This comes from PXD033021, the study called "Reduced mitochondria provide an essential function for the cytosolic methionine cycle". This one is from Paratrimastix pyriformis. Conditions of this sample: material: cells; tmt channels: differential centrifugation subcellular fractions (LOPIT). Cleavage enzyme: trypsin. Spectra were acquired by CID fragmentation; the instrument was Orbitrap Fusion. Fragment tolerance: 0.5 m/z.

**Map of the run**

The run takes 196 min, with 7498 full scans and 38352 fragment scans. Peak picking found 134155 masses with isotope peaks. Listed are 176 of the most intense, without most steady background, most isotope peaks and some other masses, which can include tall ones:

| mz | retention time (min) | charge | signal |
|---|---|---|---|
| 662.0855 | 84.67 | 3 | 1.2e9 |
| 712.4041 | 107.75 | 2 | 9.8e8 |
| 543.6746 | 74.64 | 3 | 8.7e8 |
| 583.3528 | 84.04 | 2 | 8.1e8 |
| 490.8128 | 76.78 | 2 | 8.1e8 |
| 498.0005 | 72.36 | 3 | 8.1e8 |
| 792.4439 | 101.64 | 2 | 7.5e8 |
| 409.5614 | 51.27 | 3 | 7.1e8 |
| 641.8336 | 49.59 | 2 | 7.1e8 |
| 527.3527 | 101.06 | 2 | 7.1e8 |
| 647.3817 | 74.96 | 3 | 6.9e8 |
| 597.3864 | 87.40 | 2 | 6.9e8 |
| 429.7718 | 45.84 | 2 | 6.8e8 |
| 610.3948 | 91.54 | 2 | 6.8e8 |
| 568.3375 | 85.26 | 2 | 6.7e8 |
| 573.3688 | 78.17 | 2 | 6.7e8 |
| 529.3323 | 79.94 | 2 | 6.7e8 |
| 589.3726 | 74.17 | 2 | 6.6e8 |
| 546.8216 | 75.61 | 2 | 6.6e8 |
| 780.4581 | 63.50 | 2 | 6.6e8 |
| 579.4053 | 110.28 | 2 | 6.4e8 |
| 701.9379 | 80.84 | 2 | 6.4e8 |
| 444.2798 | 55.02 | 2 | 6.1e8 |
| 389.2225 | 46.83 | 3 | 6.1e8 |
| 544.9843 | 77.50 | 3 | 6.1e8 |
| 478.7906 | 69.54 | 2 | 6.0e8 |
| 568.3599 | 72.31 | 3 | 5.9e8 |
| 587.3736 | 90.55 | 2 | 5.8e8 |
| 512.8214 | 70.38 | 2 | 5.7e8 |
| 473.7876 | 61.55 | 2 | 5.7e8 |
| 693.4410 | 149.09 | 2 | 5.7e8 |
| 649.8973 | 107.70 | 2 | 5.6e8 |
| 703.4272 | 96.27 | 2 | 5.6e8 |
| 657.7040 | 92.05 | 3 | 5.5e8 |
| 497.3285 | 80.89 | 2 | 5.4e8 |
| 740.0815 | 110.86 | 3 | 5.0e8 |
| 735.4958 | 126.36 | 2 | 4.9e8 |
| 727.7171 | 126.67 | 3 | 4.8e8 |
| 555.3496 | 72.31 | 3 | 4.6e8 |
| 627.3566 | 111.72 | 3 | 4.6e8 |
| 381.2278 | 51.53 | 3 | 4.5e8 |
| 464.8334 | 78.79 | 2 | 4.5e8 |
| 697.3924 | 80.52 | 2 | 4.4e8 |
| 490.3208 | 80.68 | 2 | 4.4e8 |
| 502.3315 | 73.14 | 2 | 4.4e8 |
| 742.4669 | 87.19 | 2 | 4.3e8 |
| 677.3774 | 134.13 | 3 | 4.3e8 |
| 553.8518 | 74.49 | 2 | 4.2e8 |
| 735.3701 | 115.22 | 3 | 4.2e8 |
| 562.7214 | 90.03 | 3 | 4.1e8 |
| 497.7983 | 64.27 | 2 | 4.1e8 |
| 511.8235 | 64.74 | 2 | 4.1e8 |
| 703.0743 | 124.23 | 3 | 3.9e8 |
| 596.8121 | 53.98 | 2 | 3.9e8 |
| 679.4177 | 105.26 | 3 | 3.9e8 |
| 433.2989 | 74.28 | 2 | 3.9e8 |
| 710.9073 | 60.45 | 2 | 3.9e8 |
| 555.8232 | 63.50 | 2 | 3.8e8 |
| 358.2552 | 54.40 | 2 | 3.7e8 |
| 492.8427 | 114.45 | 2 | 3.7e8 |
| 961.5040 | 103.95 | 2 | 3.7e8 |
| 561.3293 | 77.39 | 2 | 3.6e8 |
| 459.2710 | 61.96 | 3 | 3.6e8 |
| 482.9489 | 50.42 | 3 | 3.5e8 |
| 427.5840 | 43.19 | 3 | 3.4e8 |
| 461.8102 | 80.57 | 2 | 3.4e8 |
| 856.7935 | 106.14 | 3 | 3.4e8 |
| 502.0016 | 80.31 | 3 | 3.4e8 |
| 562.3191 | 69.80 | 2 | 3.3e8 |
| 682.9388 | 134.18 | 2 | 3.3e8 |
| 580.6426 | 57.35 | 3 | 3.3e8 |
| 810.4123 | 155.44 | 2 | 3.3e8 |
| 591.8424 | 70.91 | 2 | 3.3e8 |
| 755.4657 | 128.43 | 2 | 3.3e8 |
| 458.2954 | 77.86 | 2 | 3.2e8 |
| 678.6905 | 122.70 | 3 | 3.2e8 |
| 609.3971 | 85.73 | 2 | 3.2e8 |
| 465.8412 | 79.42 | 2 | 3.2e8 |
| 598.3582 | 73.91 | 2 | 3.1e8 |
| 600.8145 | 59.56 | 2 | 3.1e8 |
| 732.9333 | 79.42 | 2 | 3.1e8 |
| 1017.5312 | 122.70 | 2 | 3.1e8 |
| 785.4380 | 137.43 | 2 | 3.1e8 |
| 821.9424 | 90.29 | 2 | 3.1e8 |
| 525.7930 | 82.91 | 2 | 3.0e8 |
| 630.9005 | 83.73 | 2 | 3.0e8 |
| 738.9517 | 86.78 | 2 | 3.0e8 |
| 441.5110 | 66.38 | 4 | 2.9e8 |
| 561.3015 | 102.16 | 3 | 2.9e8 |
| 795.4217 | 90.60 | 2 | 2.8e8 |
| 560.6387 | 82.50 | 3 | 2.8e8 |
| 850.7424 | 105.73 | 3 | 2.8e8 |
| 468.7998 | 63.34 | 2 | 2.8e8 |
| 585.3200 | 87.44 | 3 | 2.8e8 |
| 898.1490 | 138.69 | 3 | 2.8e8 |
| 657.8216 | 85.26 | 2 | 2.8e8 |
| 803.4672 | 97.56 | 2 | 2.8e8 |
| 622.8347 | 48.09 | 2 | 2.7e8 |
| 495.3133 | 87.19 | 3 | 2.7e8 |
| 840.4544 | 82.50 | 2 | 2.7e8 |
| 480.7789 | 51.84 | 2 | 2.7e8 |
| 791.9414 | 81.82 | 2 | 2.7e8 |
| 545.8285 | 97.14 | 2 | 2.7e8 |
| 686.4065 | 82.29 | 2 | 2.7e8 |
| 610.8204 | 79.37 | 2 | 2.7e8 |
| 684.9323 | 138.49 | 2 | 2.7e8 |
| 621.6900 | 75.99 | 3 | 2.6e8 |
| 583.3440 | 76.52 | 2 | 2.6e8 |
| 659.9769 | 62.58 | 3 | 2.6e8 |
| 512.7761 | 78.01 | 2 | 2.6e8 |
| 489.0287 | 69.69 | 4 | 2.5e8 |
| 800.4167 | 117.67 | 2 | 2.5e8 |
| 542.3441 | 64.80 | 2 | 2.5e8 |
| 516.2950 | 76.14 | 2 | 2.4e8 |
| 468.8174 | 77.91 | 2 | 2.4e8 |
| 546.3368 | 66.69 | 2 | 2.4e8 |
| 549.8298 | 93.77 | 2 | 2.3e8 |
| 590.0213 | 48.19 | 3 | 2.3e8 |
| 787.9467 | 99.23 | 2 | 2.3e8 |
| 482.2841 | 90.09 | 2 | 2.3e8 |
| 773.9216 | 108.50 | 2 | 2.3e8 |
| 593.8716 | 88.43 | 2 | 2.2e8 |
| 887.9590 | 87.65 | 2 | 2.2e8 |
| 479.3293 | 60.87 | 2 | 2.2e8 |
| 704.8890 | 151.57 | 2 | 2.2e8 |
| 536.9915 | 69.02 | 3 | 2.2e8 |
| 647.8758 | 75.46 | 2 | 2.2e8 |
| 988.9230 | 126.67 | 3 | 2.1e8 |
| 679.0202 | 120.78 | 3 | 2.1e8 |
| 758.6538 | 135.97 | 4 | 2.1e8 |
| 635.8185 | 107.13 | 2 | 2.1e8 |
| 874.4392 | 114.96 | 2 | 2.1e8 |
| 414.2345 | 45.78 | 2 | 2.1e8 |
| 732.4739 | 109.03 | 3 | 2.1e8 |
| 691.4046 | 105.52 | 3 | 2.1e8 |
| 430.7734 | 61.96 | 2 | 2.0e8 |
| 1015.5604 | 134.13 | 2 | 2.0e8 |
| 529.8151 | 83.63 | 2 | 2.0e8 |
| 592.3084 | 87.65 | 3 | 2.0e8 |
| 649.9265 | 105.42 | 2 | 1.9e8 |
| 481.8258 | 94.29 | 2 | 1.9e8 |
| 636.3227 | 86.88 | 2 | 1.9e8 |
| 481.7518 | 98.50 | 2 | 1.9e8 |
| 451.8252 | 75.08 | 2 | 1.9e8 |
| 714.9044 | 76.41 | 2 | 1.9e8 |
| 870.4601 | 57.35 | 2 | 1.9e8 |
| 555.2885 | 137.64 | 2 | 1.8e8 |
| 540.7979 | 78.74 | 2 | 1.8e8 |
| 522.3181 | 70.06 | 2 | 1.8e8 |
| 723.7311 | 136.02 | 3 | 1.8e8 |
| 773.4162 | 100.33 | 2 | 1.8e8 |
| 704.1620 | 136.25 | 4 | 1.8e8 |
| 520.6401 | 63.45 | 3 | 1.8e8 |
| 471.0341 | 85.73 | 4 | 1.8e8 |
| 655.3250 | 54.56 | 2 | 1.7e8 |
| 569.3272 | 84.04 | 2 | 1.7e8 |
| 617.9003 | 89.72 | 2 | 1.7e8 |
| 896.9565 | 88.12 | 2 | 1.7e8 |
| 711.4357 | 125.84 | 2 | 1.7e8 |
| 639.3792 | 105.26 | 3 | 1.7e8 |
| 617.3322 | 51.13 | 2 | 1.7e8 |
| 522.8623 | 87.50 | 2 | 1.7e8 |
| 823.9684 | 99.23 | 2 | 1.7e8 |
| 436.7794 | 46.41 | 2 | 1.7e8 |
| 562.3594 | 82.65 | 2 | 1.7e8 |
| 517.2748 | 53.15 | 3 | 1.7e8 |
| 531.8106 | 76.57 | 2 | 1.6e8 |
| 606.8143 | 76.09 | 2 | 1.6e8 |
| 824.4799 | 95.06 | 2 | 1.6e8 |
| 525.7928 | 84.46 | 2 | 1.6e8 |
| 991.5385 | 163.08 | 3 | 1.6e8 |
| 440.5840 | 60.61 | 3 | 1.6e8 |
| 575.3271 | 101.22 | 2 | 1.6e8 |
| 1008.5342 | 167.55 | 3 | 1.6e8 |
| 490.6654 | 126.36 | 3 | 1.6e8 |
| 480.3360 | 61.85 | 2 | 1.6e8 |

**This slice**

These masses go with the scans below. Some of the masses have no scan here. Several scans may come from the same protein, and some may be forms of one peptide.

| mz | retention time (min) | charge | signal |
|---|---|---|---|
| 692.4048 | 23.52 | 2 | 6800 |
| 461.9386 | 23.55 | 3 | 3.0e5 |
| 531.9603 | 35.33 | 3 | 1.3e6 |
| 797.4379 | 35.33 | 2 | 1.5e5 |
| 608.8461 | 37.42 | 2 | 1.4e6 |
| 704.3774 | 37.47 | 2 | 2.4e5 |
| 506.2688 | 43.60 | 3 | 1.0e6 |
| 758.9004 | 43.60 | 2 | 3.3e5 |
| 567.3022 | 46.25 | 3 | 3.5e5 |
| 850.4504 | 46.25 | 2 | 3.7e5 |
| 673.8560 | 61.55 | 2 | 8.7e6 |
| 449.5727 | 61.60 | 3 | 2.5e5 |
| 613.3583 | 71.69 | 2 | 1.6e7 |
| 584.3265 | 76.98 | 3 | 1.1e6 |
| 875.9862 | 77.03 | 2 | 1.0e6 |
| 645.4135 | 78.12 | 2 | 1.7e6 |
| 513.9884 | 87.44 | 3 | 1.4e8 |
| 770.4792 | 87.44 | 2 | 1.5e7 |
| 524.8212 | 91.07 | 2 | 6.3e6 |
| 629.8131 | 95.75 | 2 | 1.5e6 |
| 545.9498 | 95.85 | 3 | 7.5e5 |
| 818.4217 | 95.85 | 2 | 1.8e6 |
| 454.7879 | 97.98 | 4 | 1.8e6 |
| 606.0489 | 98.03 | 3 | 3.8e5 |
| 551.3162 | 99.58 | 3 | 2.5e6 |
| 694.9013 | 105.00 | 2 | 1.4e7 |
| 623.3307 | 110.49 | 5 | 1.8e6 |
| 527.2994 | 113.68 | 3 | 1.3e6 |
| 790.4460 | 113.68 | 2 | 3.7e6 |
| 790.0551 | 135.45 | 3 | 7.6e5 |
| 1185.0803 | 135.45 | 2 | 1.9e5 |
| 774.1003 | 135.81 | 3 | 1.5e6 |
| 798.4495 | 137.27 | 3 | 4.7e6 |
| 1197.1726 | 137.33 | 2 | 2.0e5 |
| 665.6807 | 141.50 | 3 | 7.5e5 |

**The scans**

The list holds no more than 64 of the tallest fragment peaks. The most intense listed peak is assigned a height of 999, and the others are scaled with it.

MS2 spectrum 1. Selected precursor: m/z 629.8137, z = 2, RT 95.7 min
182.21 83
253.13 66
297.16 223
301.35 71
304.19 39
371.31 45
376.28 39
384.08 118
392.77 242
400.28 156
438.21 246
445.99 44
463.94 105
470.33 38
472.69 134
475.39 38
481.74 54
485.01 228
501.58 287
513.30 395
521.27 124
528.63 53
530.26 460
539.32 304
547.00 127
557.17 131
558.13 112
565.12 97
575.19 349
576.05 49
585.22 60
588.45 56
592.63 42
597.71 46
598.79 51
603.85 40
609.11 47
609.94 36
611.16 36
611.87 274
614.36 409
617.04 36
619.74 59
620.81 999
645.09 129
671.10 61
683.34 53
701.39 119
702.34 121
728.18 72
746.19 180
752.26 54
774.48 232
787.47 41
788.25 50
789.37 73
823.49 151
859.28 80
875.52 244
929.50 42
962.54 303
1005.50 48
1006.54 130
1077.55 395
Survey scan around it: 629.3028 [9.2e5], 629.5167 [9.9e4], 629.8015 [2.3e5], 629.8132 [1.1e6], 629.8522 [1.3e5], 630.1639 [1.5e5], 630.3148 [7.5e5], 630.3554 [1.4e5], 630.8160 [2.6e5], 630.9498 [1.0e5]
Peptide call: [+229.1629]-AVLTC[+57.0215]TSDY, 99%
Source protein: peptidylprolyl isomerase (PAPYR_5019, A0ABQ8UNS6)
Fragment annotation: {"182.21": "y1", "297.16": "y2", "384.08": "y3", "645.09": "y5", "746.19": "y6", "859.28": "y7", "301.35": "b1", "400.28": "b2", "513.30": "b3", "614.36": "b4", "774.48": "b5", "875.52": "b6", "962.54": "b7", "1077.55": "b8", "728.18": "y6-H2O", "620.81": "p-H2O(2+)"}

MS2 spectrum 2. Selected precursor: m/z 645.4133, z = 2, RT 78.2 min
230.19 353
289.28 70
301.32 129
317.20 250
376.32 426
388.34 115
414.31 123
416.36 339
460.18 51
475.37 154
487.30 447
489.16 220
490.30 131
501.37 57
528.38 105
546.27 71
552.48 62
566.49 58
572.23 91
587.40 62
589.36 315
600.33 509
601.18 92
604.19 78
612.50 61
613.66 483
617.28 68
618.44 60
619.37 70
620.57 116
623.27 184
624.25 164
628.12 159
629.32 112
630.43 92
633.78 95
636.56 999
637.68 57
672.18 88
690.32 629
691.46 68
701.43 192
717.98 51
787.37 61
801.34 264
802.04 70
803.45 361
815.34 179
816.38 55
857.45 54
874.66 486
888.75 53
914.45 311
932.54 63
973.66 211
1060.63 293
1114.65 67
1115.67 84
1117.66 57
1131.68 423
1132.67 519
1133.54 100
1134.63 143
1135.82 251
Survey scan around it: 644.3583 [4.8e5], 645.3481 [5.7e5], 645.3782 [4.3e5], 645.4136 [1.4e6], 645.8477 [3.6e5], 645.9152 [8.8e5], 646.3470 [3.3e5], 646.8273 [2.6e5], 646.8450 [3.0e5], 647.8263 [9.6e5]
Peptide call: [+229.1629]-SVALTNVK[+229.1629], 99%
Source protein: Uncharacterized protein (PAPYR_10142, A0ABQ8UCF4)
Fragment annotation: {"376.32": "y1", "475.37": "y2", "589.36": "y3", "690.32": "y4", "803.45": "y5", "874.66": "y6", "973.66": "y7", "317.20": "b1", "416.36": "b2", "487.30": "b3", "600.33": "b4", "701.43": "b5", "815.34": "b6", "914.45": "b7", "857.45": "y6-NH3", "289.28": "a1", "388.34": "a2", "636.56": "p-H2O(2+)", "601.18": "b4 isotope", "691.46": "y4 isotope", "816.38": "b6 isotope"}

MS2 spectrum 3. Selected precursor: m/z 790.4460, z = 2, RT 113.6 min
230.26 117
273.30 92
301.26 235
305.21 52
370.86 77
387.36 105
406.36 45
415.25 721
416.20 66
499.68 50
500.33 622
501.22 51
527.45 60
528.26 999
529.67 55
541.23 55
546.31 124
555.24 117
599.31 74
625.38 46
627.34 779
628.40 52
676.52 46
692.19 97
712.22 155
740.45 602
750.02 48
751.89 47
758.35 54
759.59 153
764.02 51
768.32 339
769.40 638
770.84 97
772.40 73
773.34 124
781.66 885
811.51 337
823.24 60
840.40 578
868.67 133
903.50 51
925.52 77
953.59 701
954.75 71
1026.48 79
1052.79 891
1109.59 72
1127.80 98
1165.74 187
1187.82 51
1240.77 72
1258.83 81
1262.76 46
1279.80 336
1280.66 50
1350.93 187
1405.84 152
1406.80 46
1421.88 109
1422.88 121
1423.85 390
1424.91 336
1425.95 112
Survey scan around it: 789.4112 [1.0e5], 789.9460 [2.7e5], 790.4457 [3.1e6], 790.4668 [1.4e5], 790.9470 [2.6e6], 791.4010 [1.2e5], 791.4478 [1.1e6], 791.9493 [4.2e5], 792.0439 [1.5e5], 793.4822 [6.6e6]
Peptide call: [+229.1629]-ANIVLAGGTTMFR, 99%
Source protein: Actin (PAPYR_2869, A0ABQ8UP96)
Fragment annotation: {"712.22": "y6", "769.40": "y7", "840.40": "y8", "953.59": "y9", "1052.79": "y10", "1165.74": "y11", "1279.80": "y12", "301.26": "b1", "415.25": "b2", "528.26": "b3", "627.34": "b4", "740.45": "b5", "811.51": "b6", "868.67": "b7", "925.52": "b8", "1026.48": "b9", "1127.80": "b10", "1258.83": "b11", "1405.84": "b12", "305.21": "y2-NH3", "1262.76": "y12-NH3", "1109.59": "b10-H2O", "1240.77": "b11-H2O", "273.30": "a1", "387.36": "a2", "500.33": "a3", "599.31": "a4", "781.66": "p-H2O(2+)", "416.20": "b2 isotope", "628.40": "b4 isotope", "954.75": "y9 isotope", "1280.66": "y12 isotope", "1406.80": "b12 isotope"}

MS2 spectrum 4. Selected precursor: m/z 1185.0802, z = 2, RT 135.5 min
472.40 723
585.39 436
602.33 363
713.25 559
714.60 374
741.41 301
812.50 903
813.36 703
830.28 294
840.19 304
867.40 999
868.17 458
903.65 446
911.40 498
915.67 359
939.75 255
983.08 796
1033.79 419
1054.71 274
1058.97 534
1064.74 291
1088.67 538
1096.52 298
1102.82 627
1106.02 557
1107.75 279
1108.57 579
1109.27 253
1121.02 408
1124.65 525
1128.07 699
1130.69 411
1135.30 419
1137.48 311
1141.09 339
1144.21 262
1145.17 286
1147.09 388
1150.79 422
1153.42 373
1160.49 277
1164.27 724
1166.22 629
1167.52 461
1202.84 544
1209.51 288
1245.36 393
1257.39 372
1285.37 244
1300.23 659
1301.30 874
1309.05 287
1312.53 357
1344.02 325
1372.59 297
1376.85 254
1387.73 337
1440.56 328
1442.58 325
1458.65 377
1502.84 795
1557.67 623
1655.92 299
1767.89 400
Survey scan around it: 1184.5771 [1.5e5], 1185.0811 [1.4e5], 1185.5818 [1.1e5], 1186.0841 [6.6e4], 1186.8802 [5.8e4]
Peptide call: [+229.1629]-LEIQVVNVDFDSDAC[+57.0215]QMR via the M+1 peak, 60% / [+229.1629]-LEIQVVNVDFDSDAC[+57.0215]Q[+0.9840]MR, 15%
The extra dalton could be deamidation or an isotope peak.
Source protein: peptidylprolyl isomerase (PAPYR_5019, A0ABQ8UNS6), if the peptide is right
Fragment annotation under the best match: {"867.40": "y7", "1655.92": "y14", "472.40": "b2", "585.39": "b3", "713.25": "b4", "812.50": "b5", "911.40": "b6", "1124.65": "b8", "1107.75": "b8-NH3", "1096.52": "a8"}

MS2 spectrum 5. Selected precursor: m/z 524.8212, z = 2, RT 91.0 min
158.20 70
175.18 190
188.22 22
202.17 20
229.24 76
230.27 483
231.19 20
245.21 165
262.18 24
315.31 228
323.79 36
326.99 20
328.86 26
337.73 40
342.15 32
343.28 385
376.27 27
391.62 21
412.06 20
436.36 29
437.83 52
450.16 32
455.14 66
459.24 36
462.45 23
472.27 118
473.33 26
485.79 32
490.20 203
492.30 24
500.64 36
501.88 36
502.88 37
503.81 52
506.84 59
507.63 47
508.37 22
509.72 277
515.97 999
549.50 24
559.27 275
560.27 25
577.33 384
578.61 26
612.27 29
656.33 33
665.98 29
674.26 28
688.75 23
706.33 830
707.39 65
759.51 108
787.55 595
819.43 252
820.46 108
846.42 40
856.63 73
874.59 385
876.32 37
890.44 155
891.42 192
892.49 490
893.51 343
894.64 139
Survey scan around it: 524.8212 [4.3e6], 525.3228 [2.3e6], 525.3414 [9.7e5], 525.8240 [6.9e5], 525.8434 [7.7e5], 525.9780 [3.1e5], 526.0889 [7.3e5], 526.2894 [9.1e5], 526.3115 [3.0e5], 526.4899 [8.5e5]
Peptide call: [+229.1629]-IFSPISR, 99%
Source protein: Actin (PAPYR_2869, A0ABQ8UP96)
Fragment annotation: {"175.18": "y1", "262.18": "y2", "559.27": "y5", "706.33": "y6", "343.28": "b1", "490.20": "b2", "577.33": "b3", "787.55": "b5", "874.59": "b6", "245.21": "y2-NH3", "656.33": "b4-H2O", "315.31": "a1", "759.51": "a5", "472.27": "y4 or b2-H2O", "515.97": "p-H2O(2+)", "560.27": "y5 isotope", "707.39": "y6 isotope"}

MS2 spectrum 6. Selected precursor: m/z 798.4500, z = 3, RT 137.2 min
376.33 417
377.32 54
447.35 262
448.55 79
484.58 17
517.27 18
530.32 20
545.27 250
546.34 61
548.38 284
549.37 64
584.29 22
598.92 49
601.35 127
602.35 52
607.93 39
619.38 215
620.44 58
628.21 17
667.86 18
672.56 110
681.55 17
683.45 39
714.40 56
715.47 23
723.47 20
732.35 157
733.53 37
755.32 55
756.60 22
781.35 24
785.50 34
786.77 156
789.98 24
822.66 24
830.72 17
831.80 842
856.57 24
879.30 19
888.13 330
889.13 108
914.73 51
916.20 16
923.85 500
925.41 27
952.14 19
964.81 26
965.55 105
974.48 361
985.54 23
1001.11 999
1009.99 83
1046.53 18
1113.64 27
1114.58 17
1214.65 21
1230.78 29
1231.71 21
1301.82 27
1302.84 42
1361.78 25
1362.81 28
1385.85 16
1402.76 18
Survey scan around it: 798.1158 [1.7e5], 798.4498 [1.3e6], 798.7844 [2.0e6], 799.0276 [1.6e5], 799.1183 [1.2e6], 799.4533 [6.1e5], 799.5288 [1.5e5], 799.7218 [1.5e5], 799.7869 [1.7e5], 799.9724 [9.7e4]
Peptide call: [+229.1629]-DSIPITEQTFTQALATAK[+229.1629], 99%
Source protein: Coatomer subunit zeta (PAPYR_1761, A0ABQ8US36)
Fragment annotation: {"376.33": "y1", "447.35": "y2", "548.38": "y3", "619.38": "y4", "732.35": "y5", "545.27": "b3", "755.32": "b5", "856.57": "b6", "985.54": "b7", "1113.64": "b8", "1214.65": "b9", "607.93": "b9(2+)", "1361.78": "b10", "831.80": "b13(2+)", "888.13": "b14(2+)", "923.85": "b15(2+)", "974.48": "b16(2+)", "1009.99": "b17(2+)", "601.35": "y4-H2O", "714.40": "y5-H2O", "785.50": "y6-H2O", "598.92": "b9-H2O(2+)", "672.56": "b10-H2O(2+)", "786.77": "b12-H2O(2+)", "377.32": "y1 isotope", "546.34": "b3 isotope", "549.37": "y3 isotope", "620.44": "y4 isotope", "733.53": "y5 isotope", "1114.58": "b8 isotope"}

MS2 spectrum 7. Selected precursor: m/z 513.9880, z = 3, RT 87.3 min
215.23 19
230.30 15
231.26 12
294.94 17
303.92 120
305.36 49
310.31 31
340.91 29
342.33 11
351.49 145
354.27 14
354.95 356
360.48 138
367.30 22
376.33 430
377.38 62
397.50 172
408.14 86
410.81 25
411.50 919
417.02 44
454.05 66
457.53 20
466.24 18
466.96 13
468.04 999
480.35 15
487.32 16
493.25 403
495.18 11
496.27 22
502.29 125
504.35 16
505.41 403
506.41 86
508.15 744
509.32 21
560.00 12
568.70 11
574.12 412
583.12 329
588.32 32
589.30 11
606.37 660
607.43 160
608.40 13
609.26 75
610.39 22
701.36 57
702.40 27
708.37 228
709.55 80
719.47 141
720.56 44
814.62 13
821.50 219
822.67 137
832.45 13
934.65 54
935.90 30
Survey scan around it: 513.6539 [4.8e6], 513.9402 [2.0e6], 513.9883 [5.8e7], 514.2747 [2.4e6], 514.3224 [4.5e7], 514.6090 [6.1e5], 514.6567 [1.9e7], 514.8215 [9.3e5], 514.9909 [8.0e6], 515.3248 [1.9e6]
Peptide call: [+229.1629]-HIEVILTEK[+229.1629], 99%
Source protein: 60S ribosomal protein L17 (PAPYR_9560, A0ABQ8UDM6)
Fragment annotation: {"376.33": "y1", "505.41": "y2", "606.37": "y3", "303.92": "y3(2+)", "719.47": "y4", "360.48": "y4(2+)", "417.02": "y5(2+)", "367.30": "b1", "609.26": "b3", "305.36": "b3(2+)", "708.37": "b4", "354.95": "b4(2+)", "821.50": "b5", "411.50": "b5(2+)", "934.65": "b6", "468.04": "b6(2+)", "583.12": "b8(2+)", "588.32": "y3-H2O", "351.49": "y4-H2O(2+)", "574.12": "b8-H2O(2+)", "408.14": "y5-H2O(2+) or y5-NH3(2+)", "508.15": "p-H2O(3+)", "377.38": "y1 isotope", "506.41": "y2 isotope", "589.30": "y3-H2O isotope", "607.43": "y3 isotope", "610.39": "b3 isotope", "709.55": "b4 isotope", "720.56": "y4 isotope", "822.67": "b5 isotope"}

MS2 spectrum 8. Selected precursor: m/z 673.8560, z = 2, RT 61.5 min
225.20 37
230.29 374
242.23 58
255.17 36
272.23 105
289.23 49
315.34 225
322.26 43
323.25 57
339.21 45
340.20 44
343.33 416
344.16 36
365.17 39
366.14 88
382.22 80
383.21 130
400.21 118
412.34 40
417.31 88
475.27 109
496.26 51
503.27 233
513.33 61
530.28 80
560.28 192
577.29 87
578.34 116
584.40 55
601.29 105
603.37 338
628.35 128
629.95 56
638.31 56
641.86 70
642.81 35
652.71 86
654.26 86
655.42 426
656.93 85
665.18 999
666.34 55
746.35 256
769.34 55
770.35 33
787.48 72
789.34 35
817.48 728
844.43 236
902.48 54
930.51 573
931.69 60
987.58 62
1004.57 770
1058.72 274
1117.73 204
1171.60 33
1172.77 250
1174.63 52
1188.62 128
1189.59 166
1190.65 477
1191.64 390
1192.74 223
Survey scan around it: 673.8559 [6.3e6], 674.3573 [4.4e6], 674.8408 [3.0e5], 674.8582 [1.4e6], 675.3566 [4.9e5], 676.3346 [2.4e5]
Peptide call: [+229.1629]-LC[+57.0215]GDAAIQNR, 99%
Source protein: Actin (PAPYR_2869, A0ABQ8UP96)
Fragment annotation: {"289.23": "y2", "417.31": "y3", "530.28": "y4", "601.29": "y5", "787.48": "y7", "844.43": "y8", "1004.57": "y9", "343.33": "b1", "503.27": "b2", "560.28": "b3", "746.35": "b5", "817.48": "b6", "930.51": "b7", "1058.72": "b8", "1172.77": "b9", "272.23": "y2-NH3", "400.21": "y3-NH3", "513.33": "y4-NH3", "584.40": "y5-NH3", "655.42": "y6-NH3", "769.34": "y7-H2O", "987.58": "y9-NH3", "315.34": "a1", "475.27": "a2", "902.48": "a7", "665.18": "p-H2O(2+)", "931.69": "b7 isotope"}

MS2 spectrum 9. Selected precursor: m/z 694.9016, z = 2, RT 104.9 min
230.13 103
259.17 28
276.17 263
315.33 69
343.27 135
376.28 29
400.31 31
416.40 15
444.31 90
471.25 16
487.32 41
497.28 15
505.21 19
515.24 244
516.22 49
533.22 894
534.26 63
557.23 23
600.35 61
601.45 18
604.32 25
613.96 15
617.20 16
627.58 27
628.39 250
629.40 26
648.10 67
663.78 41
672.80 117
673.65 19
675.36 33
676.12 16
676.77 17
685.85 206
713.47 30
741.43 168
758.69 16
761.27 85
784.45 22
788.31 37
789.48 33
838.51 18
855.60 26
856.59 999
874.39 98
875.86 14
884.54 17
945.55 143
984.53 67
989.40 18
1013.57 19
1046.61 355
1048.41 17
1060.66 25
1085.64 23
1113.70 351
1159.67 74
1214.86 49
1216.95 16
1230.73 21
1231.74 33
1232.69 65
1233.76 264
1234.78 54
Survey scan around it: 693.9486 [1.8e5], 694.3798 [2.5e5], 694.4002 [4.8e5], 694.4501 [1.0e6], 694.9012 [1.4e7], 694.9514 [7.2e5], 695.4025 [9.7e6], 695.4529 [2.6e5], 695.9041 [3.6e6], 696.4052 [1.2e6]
Peptide call: [+229.1629]-LTAILDQETR, 99%
Source protein: 26S proteasome non-ATPase regulatory subunit 11 (PAPYR_1388, A0ABQ8UUI3)
Fragment annotation: {"276.17": "y2", "533.22": "y4", "648.10": "y5", "761.27": "y6", "874.39": "y7", "945.55": "y8", "1046.61": "y9", "343.27": "b1", "444.31": "b2", "515.24": "b3", "628.39": "b4", "741.43": "b5", "856.59": "b6", "984.53": "b7", "1113.70": "b8", "1214.86": "b9", "259.17": "y2-NH3", "315.33": "a1", "487.32": "a3", "600.35": "a4", "713.47": "a5", "1085.64": "a8", "685.85": "p-H2O(2+)", "534.26": "y4 isotope", "629.40": "b4 isotope"}

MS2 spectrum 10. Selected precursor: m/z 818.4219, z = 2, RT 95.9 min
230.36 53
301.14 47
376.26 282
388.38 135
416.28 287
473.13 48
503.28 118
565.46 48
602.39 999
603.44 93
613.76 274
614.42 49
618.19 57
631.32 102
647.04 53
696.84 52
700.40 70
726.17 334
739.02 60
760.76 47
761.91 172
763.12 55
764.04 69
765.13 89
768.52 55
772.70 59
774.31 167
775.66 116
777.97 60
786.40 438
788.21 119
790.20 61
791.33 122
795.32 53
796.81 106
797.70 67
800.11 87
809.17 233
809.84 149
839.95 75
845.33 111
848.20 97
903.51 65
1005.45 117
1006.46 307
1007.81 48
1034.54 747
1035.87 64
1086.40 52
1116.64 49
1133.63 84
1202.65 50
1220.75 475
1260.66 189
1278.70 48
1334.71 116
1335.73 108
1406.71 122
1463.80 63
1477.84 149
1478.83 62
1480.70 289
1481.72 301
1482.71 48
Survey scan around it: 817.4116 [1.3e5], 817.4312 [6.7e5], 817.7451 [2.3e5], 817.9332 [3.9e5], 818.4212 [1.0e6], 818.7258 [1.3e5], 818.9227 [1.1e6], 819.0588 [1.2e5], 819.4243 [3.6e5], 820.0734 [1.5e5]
Peptide call: [+229.1629]-WSQC[+57.0215]GWPEK[+229.1629], 99%
Source protein: 60S ribosomal protein L17 (PAPYR_9560, A0ABQ8UDM6)
Fragment annotation: {"376.26": "y1", "602.39": "y3", "788.21": "y4", "845.33": "y5", "1005.45": "y6", "1133.63": "y7", "1220.75": "y8", "416.28": "b1", "503.28": "b2", "631.32": "b3", "791.33": "b4", "848.20": "b5", "1034.54": "b6", "1260.66": "b8", "1116.64": "y7-NH3", "1202.65": "y8-H2O", "614.42": "b3-NH3", "774.31": "b4-NH3", "388.38": "a1"}

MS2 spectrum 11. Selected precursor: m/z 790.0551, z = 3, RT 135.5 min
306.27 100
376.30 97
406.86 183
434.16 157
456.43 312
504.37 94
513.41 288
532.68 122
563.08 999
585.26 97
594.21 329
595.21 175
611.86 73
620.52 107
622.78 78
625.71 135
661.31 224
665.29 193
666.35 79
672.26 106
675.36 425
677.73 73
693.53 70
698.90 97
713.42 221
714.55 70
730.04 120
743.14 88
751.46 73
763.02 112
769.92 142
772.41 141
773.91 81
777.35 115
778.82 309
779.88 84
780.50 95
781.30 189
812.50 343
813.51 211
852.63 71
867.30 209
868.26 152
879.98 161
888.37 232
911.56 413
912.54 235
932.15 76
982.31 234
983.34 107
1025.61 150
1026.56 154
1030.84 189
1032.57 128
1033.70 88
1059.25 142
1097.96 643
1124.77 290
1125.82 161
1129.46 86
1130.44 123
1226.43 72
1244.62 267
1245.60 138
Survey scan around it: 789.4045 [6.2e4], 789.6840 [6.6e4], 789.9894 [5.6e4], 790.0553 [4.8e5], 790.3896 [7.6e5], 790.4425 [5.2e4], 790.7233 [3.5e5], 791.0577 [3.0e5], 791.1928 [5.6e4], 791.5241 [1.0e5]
Peptide call: [+229.1629]-LEIQVVNVDFDSDAC[+57.0215]QMR, 99%
Source protein: peptidylprolyl isomerase (PAPYR_5019, A0ABQ8UNS6)
Fragment annotation: {"306.27": "y2", "434.16": "y3", "594.21": "y4", "665.29": "y5", "867.30": "y7", "982.31": "y8", "1129.46": "y9", "622.78": "y10(2+)", "672.26": "y11(2+)", "778.82": "y13(2+)", "585.26": "b3", "713.42": "b4", "812.50": "b5", "911.56": "b6", "456.43": "b6(2+)", "1025.61": "b7", "1124.77": "b8", "563.08": "b8(2+)", "620.52": "b9(2+)", "751.46": "b11(2+)", "852.63": "b13(2+)", "1097.96": "b17(2+)", "1226.43": "y10-H2O", "769.92": "y13-H2O(2+)", "666.35": "y5 isotope", "714.55": "b4 isotope", "813.51": "b5 isotope", "912.54": "b6 isotope", "983.34": "y8 isotope", "1125.82": "b8 isotope"}

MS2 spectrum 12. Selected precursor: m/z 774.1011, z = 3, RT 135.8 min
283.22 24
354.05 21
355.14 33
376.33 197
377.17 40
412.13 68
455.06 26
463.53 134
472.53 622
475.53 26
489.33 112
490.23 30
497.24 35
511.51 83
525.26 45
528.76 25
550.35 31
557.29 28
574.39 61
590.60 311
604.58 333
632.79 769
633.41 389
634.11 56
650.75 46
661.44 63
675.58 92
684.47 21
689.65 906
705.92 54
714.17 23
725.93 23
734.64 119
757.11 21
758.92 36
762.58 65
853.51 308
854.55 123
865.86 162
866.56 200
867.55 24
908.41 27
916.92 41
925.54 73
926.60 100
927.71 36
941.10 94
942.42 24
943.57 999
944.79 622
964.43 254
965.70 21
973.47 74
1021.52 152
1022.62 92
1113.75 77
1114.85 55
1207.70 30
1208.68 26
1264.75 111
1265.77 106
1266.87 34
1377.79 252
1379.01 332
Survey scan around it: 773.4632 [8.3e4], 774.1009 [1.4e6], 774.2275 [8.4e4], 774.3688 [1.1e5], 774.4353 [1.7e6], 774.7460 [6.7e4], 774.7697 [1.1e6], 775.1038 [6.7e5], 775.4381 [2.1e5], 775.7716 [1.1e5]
Peptide call: [+229.1629]-AYGAGGFPAWGIPANATLK[+229.1629], 99%
Source protein: peptidylprolyl isomerase (PAPYR_5019, A0ABQ8UNS6)
Fragment annotation: {"376.33": "y1", "489.33": "y2", "590.60": "y3", "661.44": "y4", "943.57": "y7", "472.53": "y7(2+)", "1113.75": "y9", "650.75": "y10(2+)", "734.64": "y12(2+)", "853.51": "b7", "1021.52": "b9", "511.51": "b9(2+)", "1207.70": "b10", "604.58": "b10(2+)", "1264.75": "b11", "632.79": "b11(2+)", "1377.79": "b12", "689.65": "b12(2+)", "865.86": "b16(2+)", "925.54": "y7-H2O", "926.60": "y7-NH3", "574.39": "b4-H2O", "377.17": "y1 isotope", "490.23": "y2 isotope", "854.55": "b7 isotope", "927.71": "y7-NH3 isotope", "1022.62": "b9 isotope", "1114.85": "y9 isotope", "1208.68": "b10 isotope", "1265.77": "b11 isotope"}

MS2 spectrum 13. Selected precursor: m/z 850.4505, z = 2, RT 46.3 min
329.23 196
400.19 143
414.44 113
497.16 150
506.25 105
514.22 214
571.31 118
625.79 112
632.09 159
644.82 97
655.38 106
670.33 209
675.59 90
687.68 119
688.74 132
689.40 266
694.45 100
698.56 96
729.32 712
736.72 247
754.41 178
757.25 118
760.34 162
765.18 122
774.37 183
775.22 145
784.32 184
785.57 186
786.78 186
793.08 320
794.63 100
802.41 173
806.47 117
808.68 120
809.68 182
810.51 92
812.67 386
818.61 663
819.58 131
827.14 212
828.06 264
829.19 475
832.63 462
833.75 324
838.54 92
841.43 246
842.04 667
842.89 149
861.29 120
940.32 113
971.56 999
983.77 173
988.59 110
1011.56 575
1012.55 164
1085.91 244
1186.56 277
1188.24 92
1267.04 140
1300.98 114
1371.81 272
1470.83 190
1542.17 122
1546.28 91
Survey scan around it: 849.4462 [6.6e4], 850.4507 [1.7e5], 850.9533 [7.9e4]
Peptide call: [+229.1629]-VANTNPNAPTTSQR, 99%
Source protein: peptidylprolyl isomerase (PAPYR_5019, A0ABQ8UNS6)
Fragment annotation: {"689.40": "y6", "760.34": "y7", "971.56": "y9", "1186.56": "y11", "1371.81": "y13", "329.23": "b1", "400.19": "b2", "514.22": "b3", "729.32": "b5", "940.32": "b7", "1011.56": "b8", "497.16": "b3-NH3", "841.43": "p-H2O(2+)", "1012.55": "b8 isotope"}

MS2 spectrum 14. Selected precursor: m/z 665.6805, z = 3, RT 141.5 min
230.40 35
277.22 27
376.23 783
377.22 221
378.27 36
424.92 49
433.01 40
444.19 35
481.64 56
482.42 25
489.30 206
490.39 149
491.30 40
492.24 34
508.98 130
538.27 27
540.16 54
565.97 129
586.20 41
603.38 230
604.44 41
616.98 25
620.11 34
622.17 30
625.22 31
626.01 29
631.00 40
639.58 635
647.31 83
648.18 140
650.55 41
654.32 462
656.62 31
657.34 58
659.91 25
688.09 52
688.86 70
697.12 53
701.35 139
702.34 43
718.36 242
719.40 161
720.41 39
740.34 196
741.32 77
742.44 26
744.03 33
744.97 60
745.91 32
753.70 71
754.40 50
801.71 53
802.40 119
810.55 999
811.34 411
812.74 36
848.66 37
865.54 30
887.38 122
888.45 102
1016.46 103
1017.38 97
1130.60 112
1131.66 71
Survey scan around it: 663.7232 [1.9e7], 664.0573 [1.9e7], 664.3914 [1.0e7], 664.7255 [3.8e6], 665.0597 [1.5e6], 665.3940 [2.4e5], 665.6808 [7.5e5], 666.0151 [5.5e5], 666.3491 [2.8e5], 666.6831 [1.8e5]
Peptide call: [+229.1629]-FYEAFENFDNLK[+229.1629], 99%
Source protein: 26S proteasome non-ATPase regulatory subunit 11 (PAPYR_1388, A0ABQ8UUI3)
Fragment annotation: {"376.23": "y1", "489.30": "y2", "603.38": "y3", "718.36": "y4", "865.54": "y5", "740.34": "b4", "887.38": "b5", "1016.46": "b6", "508.98": "b6(2+)", "1130.60": "b7", "565.97": "b7(2+)", "639.58": "b8(2+)", "810.55": "b11(2+)", "701.35": "y4-NH3", "604.44": "y3 isotope", "702.34": "y4-NH3 isotope", "741.32": "b4 isotope", "1131.66": "b7 isotope"}

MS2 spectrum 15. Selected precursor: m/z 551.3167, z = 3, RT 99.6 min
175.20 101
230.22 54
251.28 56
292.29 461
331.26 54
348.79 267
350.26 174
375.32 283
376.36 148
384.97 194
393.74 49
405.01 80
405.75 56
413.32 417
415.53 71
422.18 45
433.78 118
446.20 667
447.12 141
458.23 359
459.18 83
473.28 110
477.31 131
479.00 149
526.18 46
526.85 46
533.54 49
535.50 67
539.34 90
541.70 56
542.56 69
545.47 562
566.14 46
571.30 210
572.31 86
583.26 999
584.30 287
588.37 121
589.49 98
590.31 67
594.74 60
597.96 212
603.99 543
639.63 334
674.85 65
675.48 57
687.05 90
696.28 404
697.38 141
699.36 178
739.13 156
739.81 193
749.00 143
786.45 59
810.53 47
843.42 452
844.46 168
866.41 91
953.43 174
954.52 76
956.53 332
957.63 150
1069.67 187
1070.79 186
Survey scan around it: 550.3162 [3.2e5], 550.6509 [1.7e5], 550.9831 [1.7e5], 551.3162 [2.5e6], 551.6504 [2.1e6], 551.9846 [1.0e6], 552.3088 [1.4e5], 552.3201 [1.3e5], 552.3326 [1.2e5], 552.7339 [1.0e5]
Peptide call: [+229.1629]-LDLQSGLLHAAER, 99%
Source protein: 26S proteasome non-ATPase regulatory subunit 11 (PAPYR_1388, A0ABQ8UUI3)
Fragment annotation: {"175.20": "y1", "446.20": "y4", "583.26": "y5", "292.29": "y5(2+)", "696.28": "y6", "348.79": "y6(2+)", "405.01": "y7(2+)", "866.41": "y8", "433.78": "y8(2+)", "953.43": "y9", "477.31": "y9(2+)", "541.70": "y10(2+)", "597.96": "y11(2+)", "458.23": "b2", "571.30": "b3", "699.36": "b4", "786.45": "b5", "843.42": "b6", "422.18": "b6(2+)", "956.53": "b7", "479.00": "b7(2+)", "1069.67": "b8", "535.50": "b8(2+)", "603.99": "b9(2+)", "639.63": "b10(2+)", "674.85": "b11(2+)", "739.81": "b12(2+)", "566.14": "y5-NH3", "413.32": "b6-H2O(2+)", "526.18": "b8-H2O(2+)", "545.47": "p-H2O(3+)", "447.12": "y4 isotope", "459.18": "b2 isotope", "572.31": "b3 isotope", "584.30": "y5 isotope", "697.38": "y6 isotope", "844.46": "b6 isotope", "954.52": "y9 isotope", "957.63": "b7 isotope"}

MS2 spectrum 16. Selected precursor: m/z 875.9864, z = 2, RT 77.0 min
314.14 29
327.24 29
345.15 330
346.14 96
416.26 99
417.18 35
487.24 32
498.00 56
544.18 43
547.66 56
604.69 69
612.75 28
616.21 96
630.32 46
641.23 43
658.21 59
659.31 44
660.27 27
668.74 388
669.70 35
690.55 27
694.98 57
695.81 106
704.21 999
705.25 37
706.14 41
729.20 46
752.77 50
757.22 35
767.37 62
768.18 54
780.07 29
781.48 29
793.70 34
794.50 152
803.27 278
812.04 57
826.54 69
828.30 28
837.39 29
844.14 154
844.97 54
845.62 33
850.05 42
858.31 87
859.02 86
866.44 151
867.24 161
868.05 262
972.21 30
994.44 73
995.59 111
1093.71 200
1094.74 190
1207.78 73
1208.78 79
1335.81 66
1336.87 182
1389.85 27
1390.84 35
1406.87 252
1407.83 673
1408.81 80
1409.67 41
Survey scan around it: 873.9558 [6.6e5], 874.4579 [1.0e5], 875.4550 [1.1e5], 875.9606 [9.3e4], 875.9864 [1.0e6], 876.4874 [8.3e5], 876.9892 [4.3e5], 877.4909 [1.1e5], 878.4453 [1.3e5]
Peptide call: [+229.1629]-LTVSHVQVNQAPTQ, 99%
Source protein: 60S ribosomal protein L17 (PAPYR_9560, A0ABQ8UDM6)
Fragment annotation: {"345.15": "y3", "416.26": "y4", "544.18": "y5", "1208.78": "y11", "630.32": "b4", "767.37": "b5", "866.44": "b6", "1093.71": "b8", "1207.78": "b9", "1335.81": "b10", "668.74": "b10(2+)", "1406.87": "b11", "704.21": "b11(2+)", "803.27": "b13(2+)", "327.24": "y3-H2O", "1390.84": "y13-H2O", "1389.85": "b11-NH3", "867.24": "p-H2O(2+)", "417.18": "y4 isotope"}

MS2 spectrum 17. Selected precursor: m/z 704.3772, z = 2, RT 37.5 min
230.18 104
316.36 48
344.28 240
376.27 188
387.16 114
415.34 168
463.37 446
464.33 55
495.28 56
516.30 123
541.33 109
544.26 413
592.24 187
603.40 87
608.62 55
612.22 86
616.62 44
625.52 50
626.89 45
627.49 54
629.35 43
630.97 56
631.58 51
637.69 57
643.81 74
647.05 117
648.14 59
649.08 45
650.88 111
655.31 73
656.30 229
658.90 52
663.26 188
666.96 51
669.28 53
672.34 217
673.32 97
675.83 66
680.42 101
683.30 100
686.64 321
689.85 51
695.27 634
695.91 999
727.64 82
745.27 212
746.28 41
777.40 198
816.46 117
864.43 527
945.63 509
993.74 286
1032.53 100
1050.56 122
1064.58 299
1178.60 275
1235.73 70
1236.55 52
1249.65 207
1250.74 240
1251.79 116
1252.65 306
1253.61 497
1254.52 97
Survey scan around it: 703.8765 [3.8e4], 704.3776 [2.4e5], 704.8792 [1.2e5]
Peptide call: [+229.1629]-NAESNAESK[+229.1629], 99%
Source protein: 60S ribosomal protein L17 (PAPYR_9560, A0ABQ8UDM6)
Fragment annotation: {"376.27": "y1", "463.37": "y2", "592.24": "y3", "663.26": "y4", "777.40": "y5", "864.43": "y6", "993.74": "y7", "1064.58": "y8", "344.28": "b1", "415.34": "b2", "544.26": "b3", "745.27": "b5", "816.46": "b6", "945.63": "b7", "1032.53": "b8", "316.36": "a1", "387.16": "a2", "516.30": "a3", "695.27": "p-H2O(2+)", "464.33": "y2 isotope", "746.28": "b5 isotope"}

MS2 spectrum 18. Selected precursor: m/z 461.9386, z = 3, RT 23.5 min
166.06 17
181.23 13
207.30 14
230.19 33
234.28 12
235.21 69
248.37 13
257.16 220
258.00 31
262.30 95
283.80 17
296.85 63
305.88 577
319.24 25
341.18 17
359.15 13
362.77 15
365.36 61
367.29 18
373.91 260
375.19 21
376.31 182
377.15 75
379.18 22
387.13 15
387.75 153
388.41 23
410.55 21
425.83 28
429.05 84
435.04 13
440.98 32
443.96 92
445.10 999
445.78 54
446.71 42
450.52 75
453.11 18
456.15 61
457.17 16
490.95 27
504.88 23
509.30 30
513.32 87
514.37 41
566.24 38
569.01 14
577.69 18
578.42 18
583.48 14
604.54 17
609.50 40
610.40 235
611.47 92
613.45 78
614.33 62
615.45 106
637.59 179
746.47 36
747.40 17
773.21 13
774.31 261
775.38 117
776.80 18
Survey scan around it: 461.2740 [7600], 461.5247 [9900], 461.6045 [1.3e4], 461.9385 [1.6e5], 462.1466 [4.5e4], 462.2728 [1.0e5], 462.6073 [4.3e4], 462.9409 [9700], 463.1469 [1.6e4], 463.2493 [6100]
Peptide call: [+229.1629]-HAQAHPHK[+229.1629], 99%
Source protein: 60S ribosomal protein L17 (PAPYR_9560, A0ABQ8UDM6)
Fragment annotation: {"376.31": "y1", "513.32": "y2", "257.16": "y2(2+)", "610.40": "y3", "305.88": "y3(2+)", "509.30": "y7(2+)", "319.24": "b4(2+)", "774.31": "b5", "387.75": "b5(2+)", "504.88": "b7(2+)", "611.47": "y3 isotope", "775.38": "b5 isotope"}

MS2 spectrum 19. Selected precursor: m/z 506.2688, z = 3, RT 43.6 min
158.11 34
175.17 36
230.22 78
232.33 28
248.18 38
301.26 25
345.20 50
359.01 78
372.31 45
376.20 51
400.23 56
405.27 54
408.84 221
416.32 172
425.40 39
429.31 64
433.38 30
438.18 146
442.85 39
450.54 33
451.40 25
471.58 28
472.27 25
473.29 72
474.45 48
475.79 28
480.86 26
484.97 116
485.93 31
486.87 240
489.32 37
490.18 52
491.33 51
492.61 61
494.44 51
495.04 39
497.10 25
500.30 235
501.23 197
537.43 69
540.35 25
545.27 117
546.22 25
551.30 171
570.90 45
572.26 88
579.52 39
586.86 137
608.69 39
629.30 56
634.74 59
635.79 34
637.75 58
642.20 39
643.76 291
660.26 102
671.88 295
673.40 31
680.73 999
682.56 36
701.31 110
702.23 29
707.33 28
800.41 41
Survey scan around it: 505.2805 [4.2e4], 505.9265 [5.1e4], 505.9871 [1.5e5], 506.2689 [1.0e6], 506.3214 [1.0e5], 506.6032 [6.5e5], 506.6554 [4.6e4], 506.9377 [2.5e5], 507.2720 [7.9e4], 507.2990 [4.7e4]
Peptide call: [+229.1629]-AAEAERDEALGR, 99%
Source protein: Uncharacterized protein (PAPYR_4950, A0ABQ8UIV0)
Fragment annotation: {"175.17": "y1", "345.20": "y3", "416.32": "y4", "545.27": "y5", "660.26": "y6", "408.84": "y7(2+)", "301.26": "b1", "572.26": "b4", "701.31": "b5", "486.87": "b7(2+)", "551.30": "b8(2+)", "586.86": "b9(2+)", "643.76": "b10(2+)", "671.88": "b11(2+)", "546.22": "y5 isotope", "702.23": "b5 isotope"}

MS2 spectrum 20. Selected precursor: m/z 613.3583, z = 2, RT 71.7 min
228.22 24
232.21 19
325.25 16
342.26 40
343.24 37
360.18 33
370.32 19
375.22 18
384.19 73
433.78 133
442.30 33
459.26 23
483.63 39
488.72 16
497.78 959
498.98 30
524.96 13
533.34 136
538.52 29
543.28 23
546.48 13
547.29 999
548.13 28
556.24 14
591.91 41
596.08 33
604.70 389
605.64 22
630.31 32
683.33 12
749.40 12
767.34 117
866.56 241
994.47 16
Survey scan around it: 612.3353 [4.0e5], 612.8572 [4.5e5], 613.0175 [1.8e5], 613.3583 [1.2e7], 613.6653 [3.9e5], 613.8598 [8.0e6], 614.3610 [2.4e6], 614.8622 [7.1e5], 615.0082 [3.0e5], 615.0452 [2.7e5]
Against scan 16, the neutral mass is about 525.26 Da lighter. The peaks in common include that scan's b4, b5 and b6.
Peptide call: [+229.1629]-LTVSHVQVN, 99%
Source protein: 60S ribosomal protein L17 (PAPYR_9560, A0ABQ8UDM6)
Fragment annotation: {"360.18": "y3", "459.26": "y4", "543.28": "b3", "630.31": "b4", "767.34": "b5", "384.19": "b5(2+)", "866.56": "b6", "497.78": "b7(2+)", "547.29": "b8(2+)", "749.40": "b5-H2O", "604.70": "p-H2O(2+)"}

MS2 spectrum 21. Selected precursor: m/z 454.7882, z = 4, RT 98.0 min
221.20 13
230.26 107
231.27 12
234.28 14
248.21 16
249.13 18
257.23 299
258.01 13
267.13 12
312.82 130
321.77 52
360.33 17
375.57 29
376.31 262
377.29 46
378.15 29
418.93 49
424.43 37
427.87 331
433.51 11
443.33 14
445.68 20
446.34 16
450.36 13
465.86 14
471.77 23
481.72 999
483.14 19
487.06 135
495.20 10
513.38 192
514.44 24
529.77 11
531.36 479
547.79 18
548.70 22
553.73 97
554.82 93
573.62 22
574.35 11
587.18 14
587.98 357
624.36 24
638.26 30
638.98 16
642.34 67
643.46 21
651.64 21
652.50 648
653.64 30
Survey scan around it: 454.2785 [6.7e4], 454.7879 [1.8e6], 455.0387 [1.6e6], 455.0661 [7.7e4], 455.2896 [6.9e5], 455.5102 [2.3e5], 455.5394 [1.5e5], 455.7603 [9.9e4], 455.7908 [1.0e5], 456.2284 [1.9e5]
Peptide call: [+229.1629]-FLK[+229.1629]DVLEHK[+229.1629], 99%
Source protein: 60S ribosomal protein L17 (PAPYR_9560, A0ABQ8UDM6)
Fragment annotation: {"376.31": "y1", "513.38": "y2", "257.23": "y2(2+)", "642.34": "y3", "321.77": "y3(2+)", "427.87": "y5(2+)", "424.43": "b3(2+)", "481.72": "b4(2+)", "531.36": "b5(2+)", "587.98": "b6(2+)", "652.50": "b7(2+)", "624.36": "y3-H2O", "514.44": "y2 isotope", "643.46": "y3 isotope"}

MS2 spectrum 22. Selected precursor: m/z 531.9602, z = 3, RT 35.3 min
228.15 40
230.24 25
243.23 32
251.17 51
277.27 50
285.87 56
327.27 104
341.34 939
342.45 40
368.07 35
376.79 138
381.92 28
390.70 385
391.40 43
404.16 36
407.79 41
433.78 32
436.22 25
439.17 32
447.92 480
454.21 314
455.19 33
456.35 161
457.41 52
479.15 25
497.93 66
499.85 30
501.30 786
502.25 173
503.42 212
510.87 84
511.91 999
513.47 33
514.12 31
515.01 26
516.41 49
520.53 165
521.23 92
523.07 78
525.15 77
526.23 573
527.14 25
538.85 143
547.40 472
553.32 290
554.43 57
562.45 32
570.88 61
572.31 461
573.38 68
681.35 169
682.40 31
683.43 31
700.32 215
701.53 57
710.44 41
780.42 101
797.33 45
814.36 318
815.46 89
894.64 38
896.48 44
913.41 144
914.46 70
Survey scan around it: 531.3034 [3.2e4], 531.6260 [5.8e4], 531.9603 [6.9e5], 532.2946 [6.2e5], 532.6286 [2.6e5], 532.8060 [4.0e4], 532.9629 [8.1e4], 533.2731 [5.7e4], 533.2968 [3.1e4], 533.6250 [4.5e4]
Peptide call: [+229.1629]-SHVQVNQAPTQR, 99%
Source protein: 60S ribosomal protein L17 (PAPYR_9560, A0ABQ8UDM6)
Fragment annotation: {"404.16": "y3", "501.30": "y4", "572.31": "y5", "700.32": "y6", "814.36": "y7", "407.79": "y7(2+)", "913.41": "y8", "521.23": "y9(2+)", "570.88": "y10(2+)", "454.21": "b2", "553.32": "b3", "681.35": "b4", "341.34": "b4(2+)", "780.42": "b5", "390.70": "b5(2+)", "447.92": "b6(2+)", "511.91": "b7(2+)", "547.40": "b8(2+)", "710.44": "b11(2+)", "436.22": "b2-H2O", "526.23": "p-H2O(3+)", "455.19": "b2 isotope", "502.25": "y4 isotope", "554.43": "b3 isotope", "573.38": "y5 isotope", "682.40": "b4 isotope", "815.46": "y7 isotope", "914.46": "y8 isotope"}

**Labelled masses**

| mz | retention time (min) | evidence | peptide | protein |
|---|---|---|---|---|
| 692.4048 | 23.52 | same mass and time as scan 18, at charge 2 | [+229.1629]-HAQAHPHK[+229.1629] | 60S ribosomal protein L17 (A0ABQ8UDM6) |
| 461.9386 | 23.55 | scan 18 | [+229.1629]-HAQAHPHK[+229.1629] | 60S ribosomal protein L17 (A0ABQ8UDM6) |
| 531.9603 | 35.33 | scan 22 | [+229.1629]-SHVQVNQAPTQR | 60S ribosomal protein L17 (A0ABQ8UDM6) |
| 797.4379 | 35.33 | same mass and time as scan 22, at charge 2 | [+229.1629]-SHVQVNQAPTQR | 60S ribosomal protein L17 (A0ABQ8UDM6) |
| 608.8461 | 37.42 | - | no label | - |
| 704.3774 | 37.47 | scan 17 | [+229.1629]-NAESNAESK[+229.1629] | 60S ribosomal protein L17 (A0ABQ8UDM6) |
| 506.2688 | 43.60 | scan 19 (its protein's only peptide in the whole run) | [+229.1629]-AAEAERDEALGR | Uncharacterized protein (A0ABQ8UIV0) (rests on one peptide) |
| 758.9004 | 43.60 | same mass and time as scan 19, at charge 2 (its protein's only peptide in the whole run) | [+229.1629]-AAEAERDEALGR | Uncharacterized protein (A0ABQ8UIV0) (rests on one peptide) |
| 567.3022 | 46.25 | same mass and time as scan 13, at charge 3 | [+229.1629]-VANTNPNAPTTSQR | peptidylprolyl isomerase (A0ABQ8UNS6) |
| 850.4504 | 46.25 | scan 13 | [+229.1629]-VANTNPNAPTTSQR | peptidylprolyl isomerase (A0ABQ8UNS6) |
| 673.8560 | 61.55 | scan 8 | [+229.1629]-LC[+57.0215]GDAAIQNR | Actin (A0ABQ8UP96) |
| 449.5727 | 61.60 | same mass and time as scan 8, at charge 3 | [+229.1629]-LC[+57.0215]GDAAIQNR | Actin (A0ABQ8UP96) |
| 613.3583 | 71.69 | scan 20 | [+229.1629]-LTVSHVQVN | 60S ribosomal protein L17 (A0ABQ8UDM6) |
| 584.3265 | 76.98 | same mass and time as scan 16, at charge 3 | [+229.1629]-LTVSHVQVNQAPTQ | 60S ribosomal protein L17 (A0ABQ8UDM6) |
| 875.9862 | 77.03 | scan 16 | [+229.1629]-LTVSHVQVNQAPTQ | 60S ribosomal protein L17 (A0ABQ8UDM6) |
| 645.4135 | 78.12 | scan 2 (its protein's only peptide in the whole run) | [+229.1629]-SVALTNVK[+229.1629] | Uncharacterized protein (A0ABQ8UCF4) (rests on one peptide) |
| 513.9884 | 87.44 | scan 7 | [+229.1629]-HIEVILTEK[+229.1629] | 60S ribosomal protein L17 (A0ABQ8UDM6) |
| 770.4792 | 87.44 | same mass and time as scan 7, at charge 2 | [+229.1629]-HIEVILTEK[+229.1629] | 60S ribosomal protein L17 (A0ABQ8UDM6) |
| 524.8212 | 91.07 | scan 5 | [+229.1629]-IFSPISR | Actin (A0ABQ8UP96) |
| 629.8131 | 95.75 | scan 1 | [+229.1629]-AVLTC[+57.0215]TSDY | peptidylprolyl isomerase (A0ABQ8UNS6) |
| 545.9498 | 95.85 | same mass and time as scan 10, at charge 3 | [+229.1629]-WSQC[+57.0215]GWPEK[+229.1629] | 60S ribosomal protein L17 (A0ABQ8UDM6) |
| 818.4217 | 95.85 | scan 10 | [+229.1629]-WSQC[+57.0215]GWPEK[+229.1629] | 60S ribosomal protein L17 (A0ABQ8UDM6) |
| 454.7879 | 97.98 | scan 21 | [+229.1629]-FLK[+229.1629]DVLEHK[+229.1629] | 60S ribosomal protein L17 (A0ABQ8UDM6) |
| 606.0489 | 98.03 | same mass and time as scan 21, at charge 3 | [+229.1629]-FLK[+229.1629]DVLEHK[+229.1629] | 60S ribosomal protein L17 (A0ABQ8UDM6) |
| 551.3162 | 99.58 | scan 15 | [+229.1629]-LDLQSGLLHAAER | 26S proteasome non-ATPase regulatory subunit 11 (A0ABQ8UUI3) |
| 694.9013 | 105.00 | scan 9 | [+229.1629]-LTAILDQETR | 26S proteasome non-ATPase regulatory subunit 11 (A0ABQ8UUI3) |
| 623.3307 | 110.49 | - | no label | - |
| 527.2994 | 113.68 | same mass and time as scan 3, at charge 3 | [+229.1629]-ANIVLAGGTTMFR | Actin (A0ABQ8UP96) |
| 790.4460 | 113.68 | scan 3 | [+229.1629]-ANIVLAGGTTMFR | Actin (A0ABQ8UP96) |
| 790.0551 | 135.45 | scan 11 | [+229.1629]-LEIQVVNVDFDSDAC[+57.0215]QMR | peptidylprolyl isomerase (A0ABQ8UNS6) |
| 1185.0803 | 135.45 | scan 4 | [+229.1629]-LEIQVVNVDFDSDAC[+57.0215]QMR via the M+1 peak (uncertain) | peptidylprolyl isomerase (A0ABQ8UNS6), if the peptide is right |
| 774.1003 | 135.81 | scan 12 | [+229.1629]-AYGAGGFPAWGIPANATLK[+229.1629] | peptidylprolyl isomerase (A0ABQ8UNS6) |
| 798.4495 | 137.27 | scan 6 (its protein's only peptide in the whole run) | [+229.1629]-DSIPITEQTFTQALATAK[+229.1629] | Coatomer subunit zeta (A0ABQ8US36) (rests on one peptide) |
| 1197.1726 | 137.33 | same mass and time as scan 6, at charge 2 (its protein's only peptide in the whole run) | [+229.1629]-DSIPITEQTFTQALATAK[+229.1629] | Coatomer subunit zeta (A0ABQ8US36) (rests on one peptide) |
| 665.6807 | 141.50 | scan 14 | [+229.1629]-FYEAFENFDNLK[+229.1629] | 26S proteasome non-ATPase regulatory subunit 11 (A0ABQ8UUI3) |

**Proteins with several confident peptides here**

- Scans 1, 11, 12 and 13: 4 peptides of peptidylprolyl isomerase (PAPYR_5019, A0ABQ8UNS6). These scans cover residues 47-60, 66-83 and 521-548 of its 557 residues. Scan 4 may belong here too.
- Scans 3, 5 and 8: 3 peptides of Actin (PAPYR_2869, A0ABQ8UP96). These scans cover residues 41-50, 55-61 and 279-291 of its 359 residues.
- Scans 7, 10, 16, 17, 18, 20, 21 and 22: 8 peptides of 60S ribosomal protein L17 (PAPYR_9560, A0ABQ8UDM6). These scans cover residues 53-61, 76-92, 103-111, 118-132 and 151-159 of its 170 residues.
- Scans 9, 14 and 15: 3 peptides of 26S proteasome non-ATPase regulatory subunit 11 (PAPYR_1388, A0ABQ8UUI3). These scans cover residues 175-187, 196-207 and 338-347 of its 386 residues.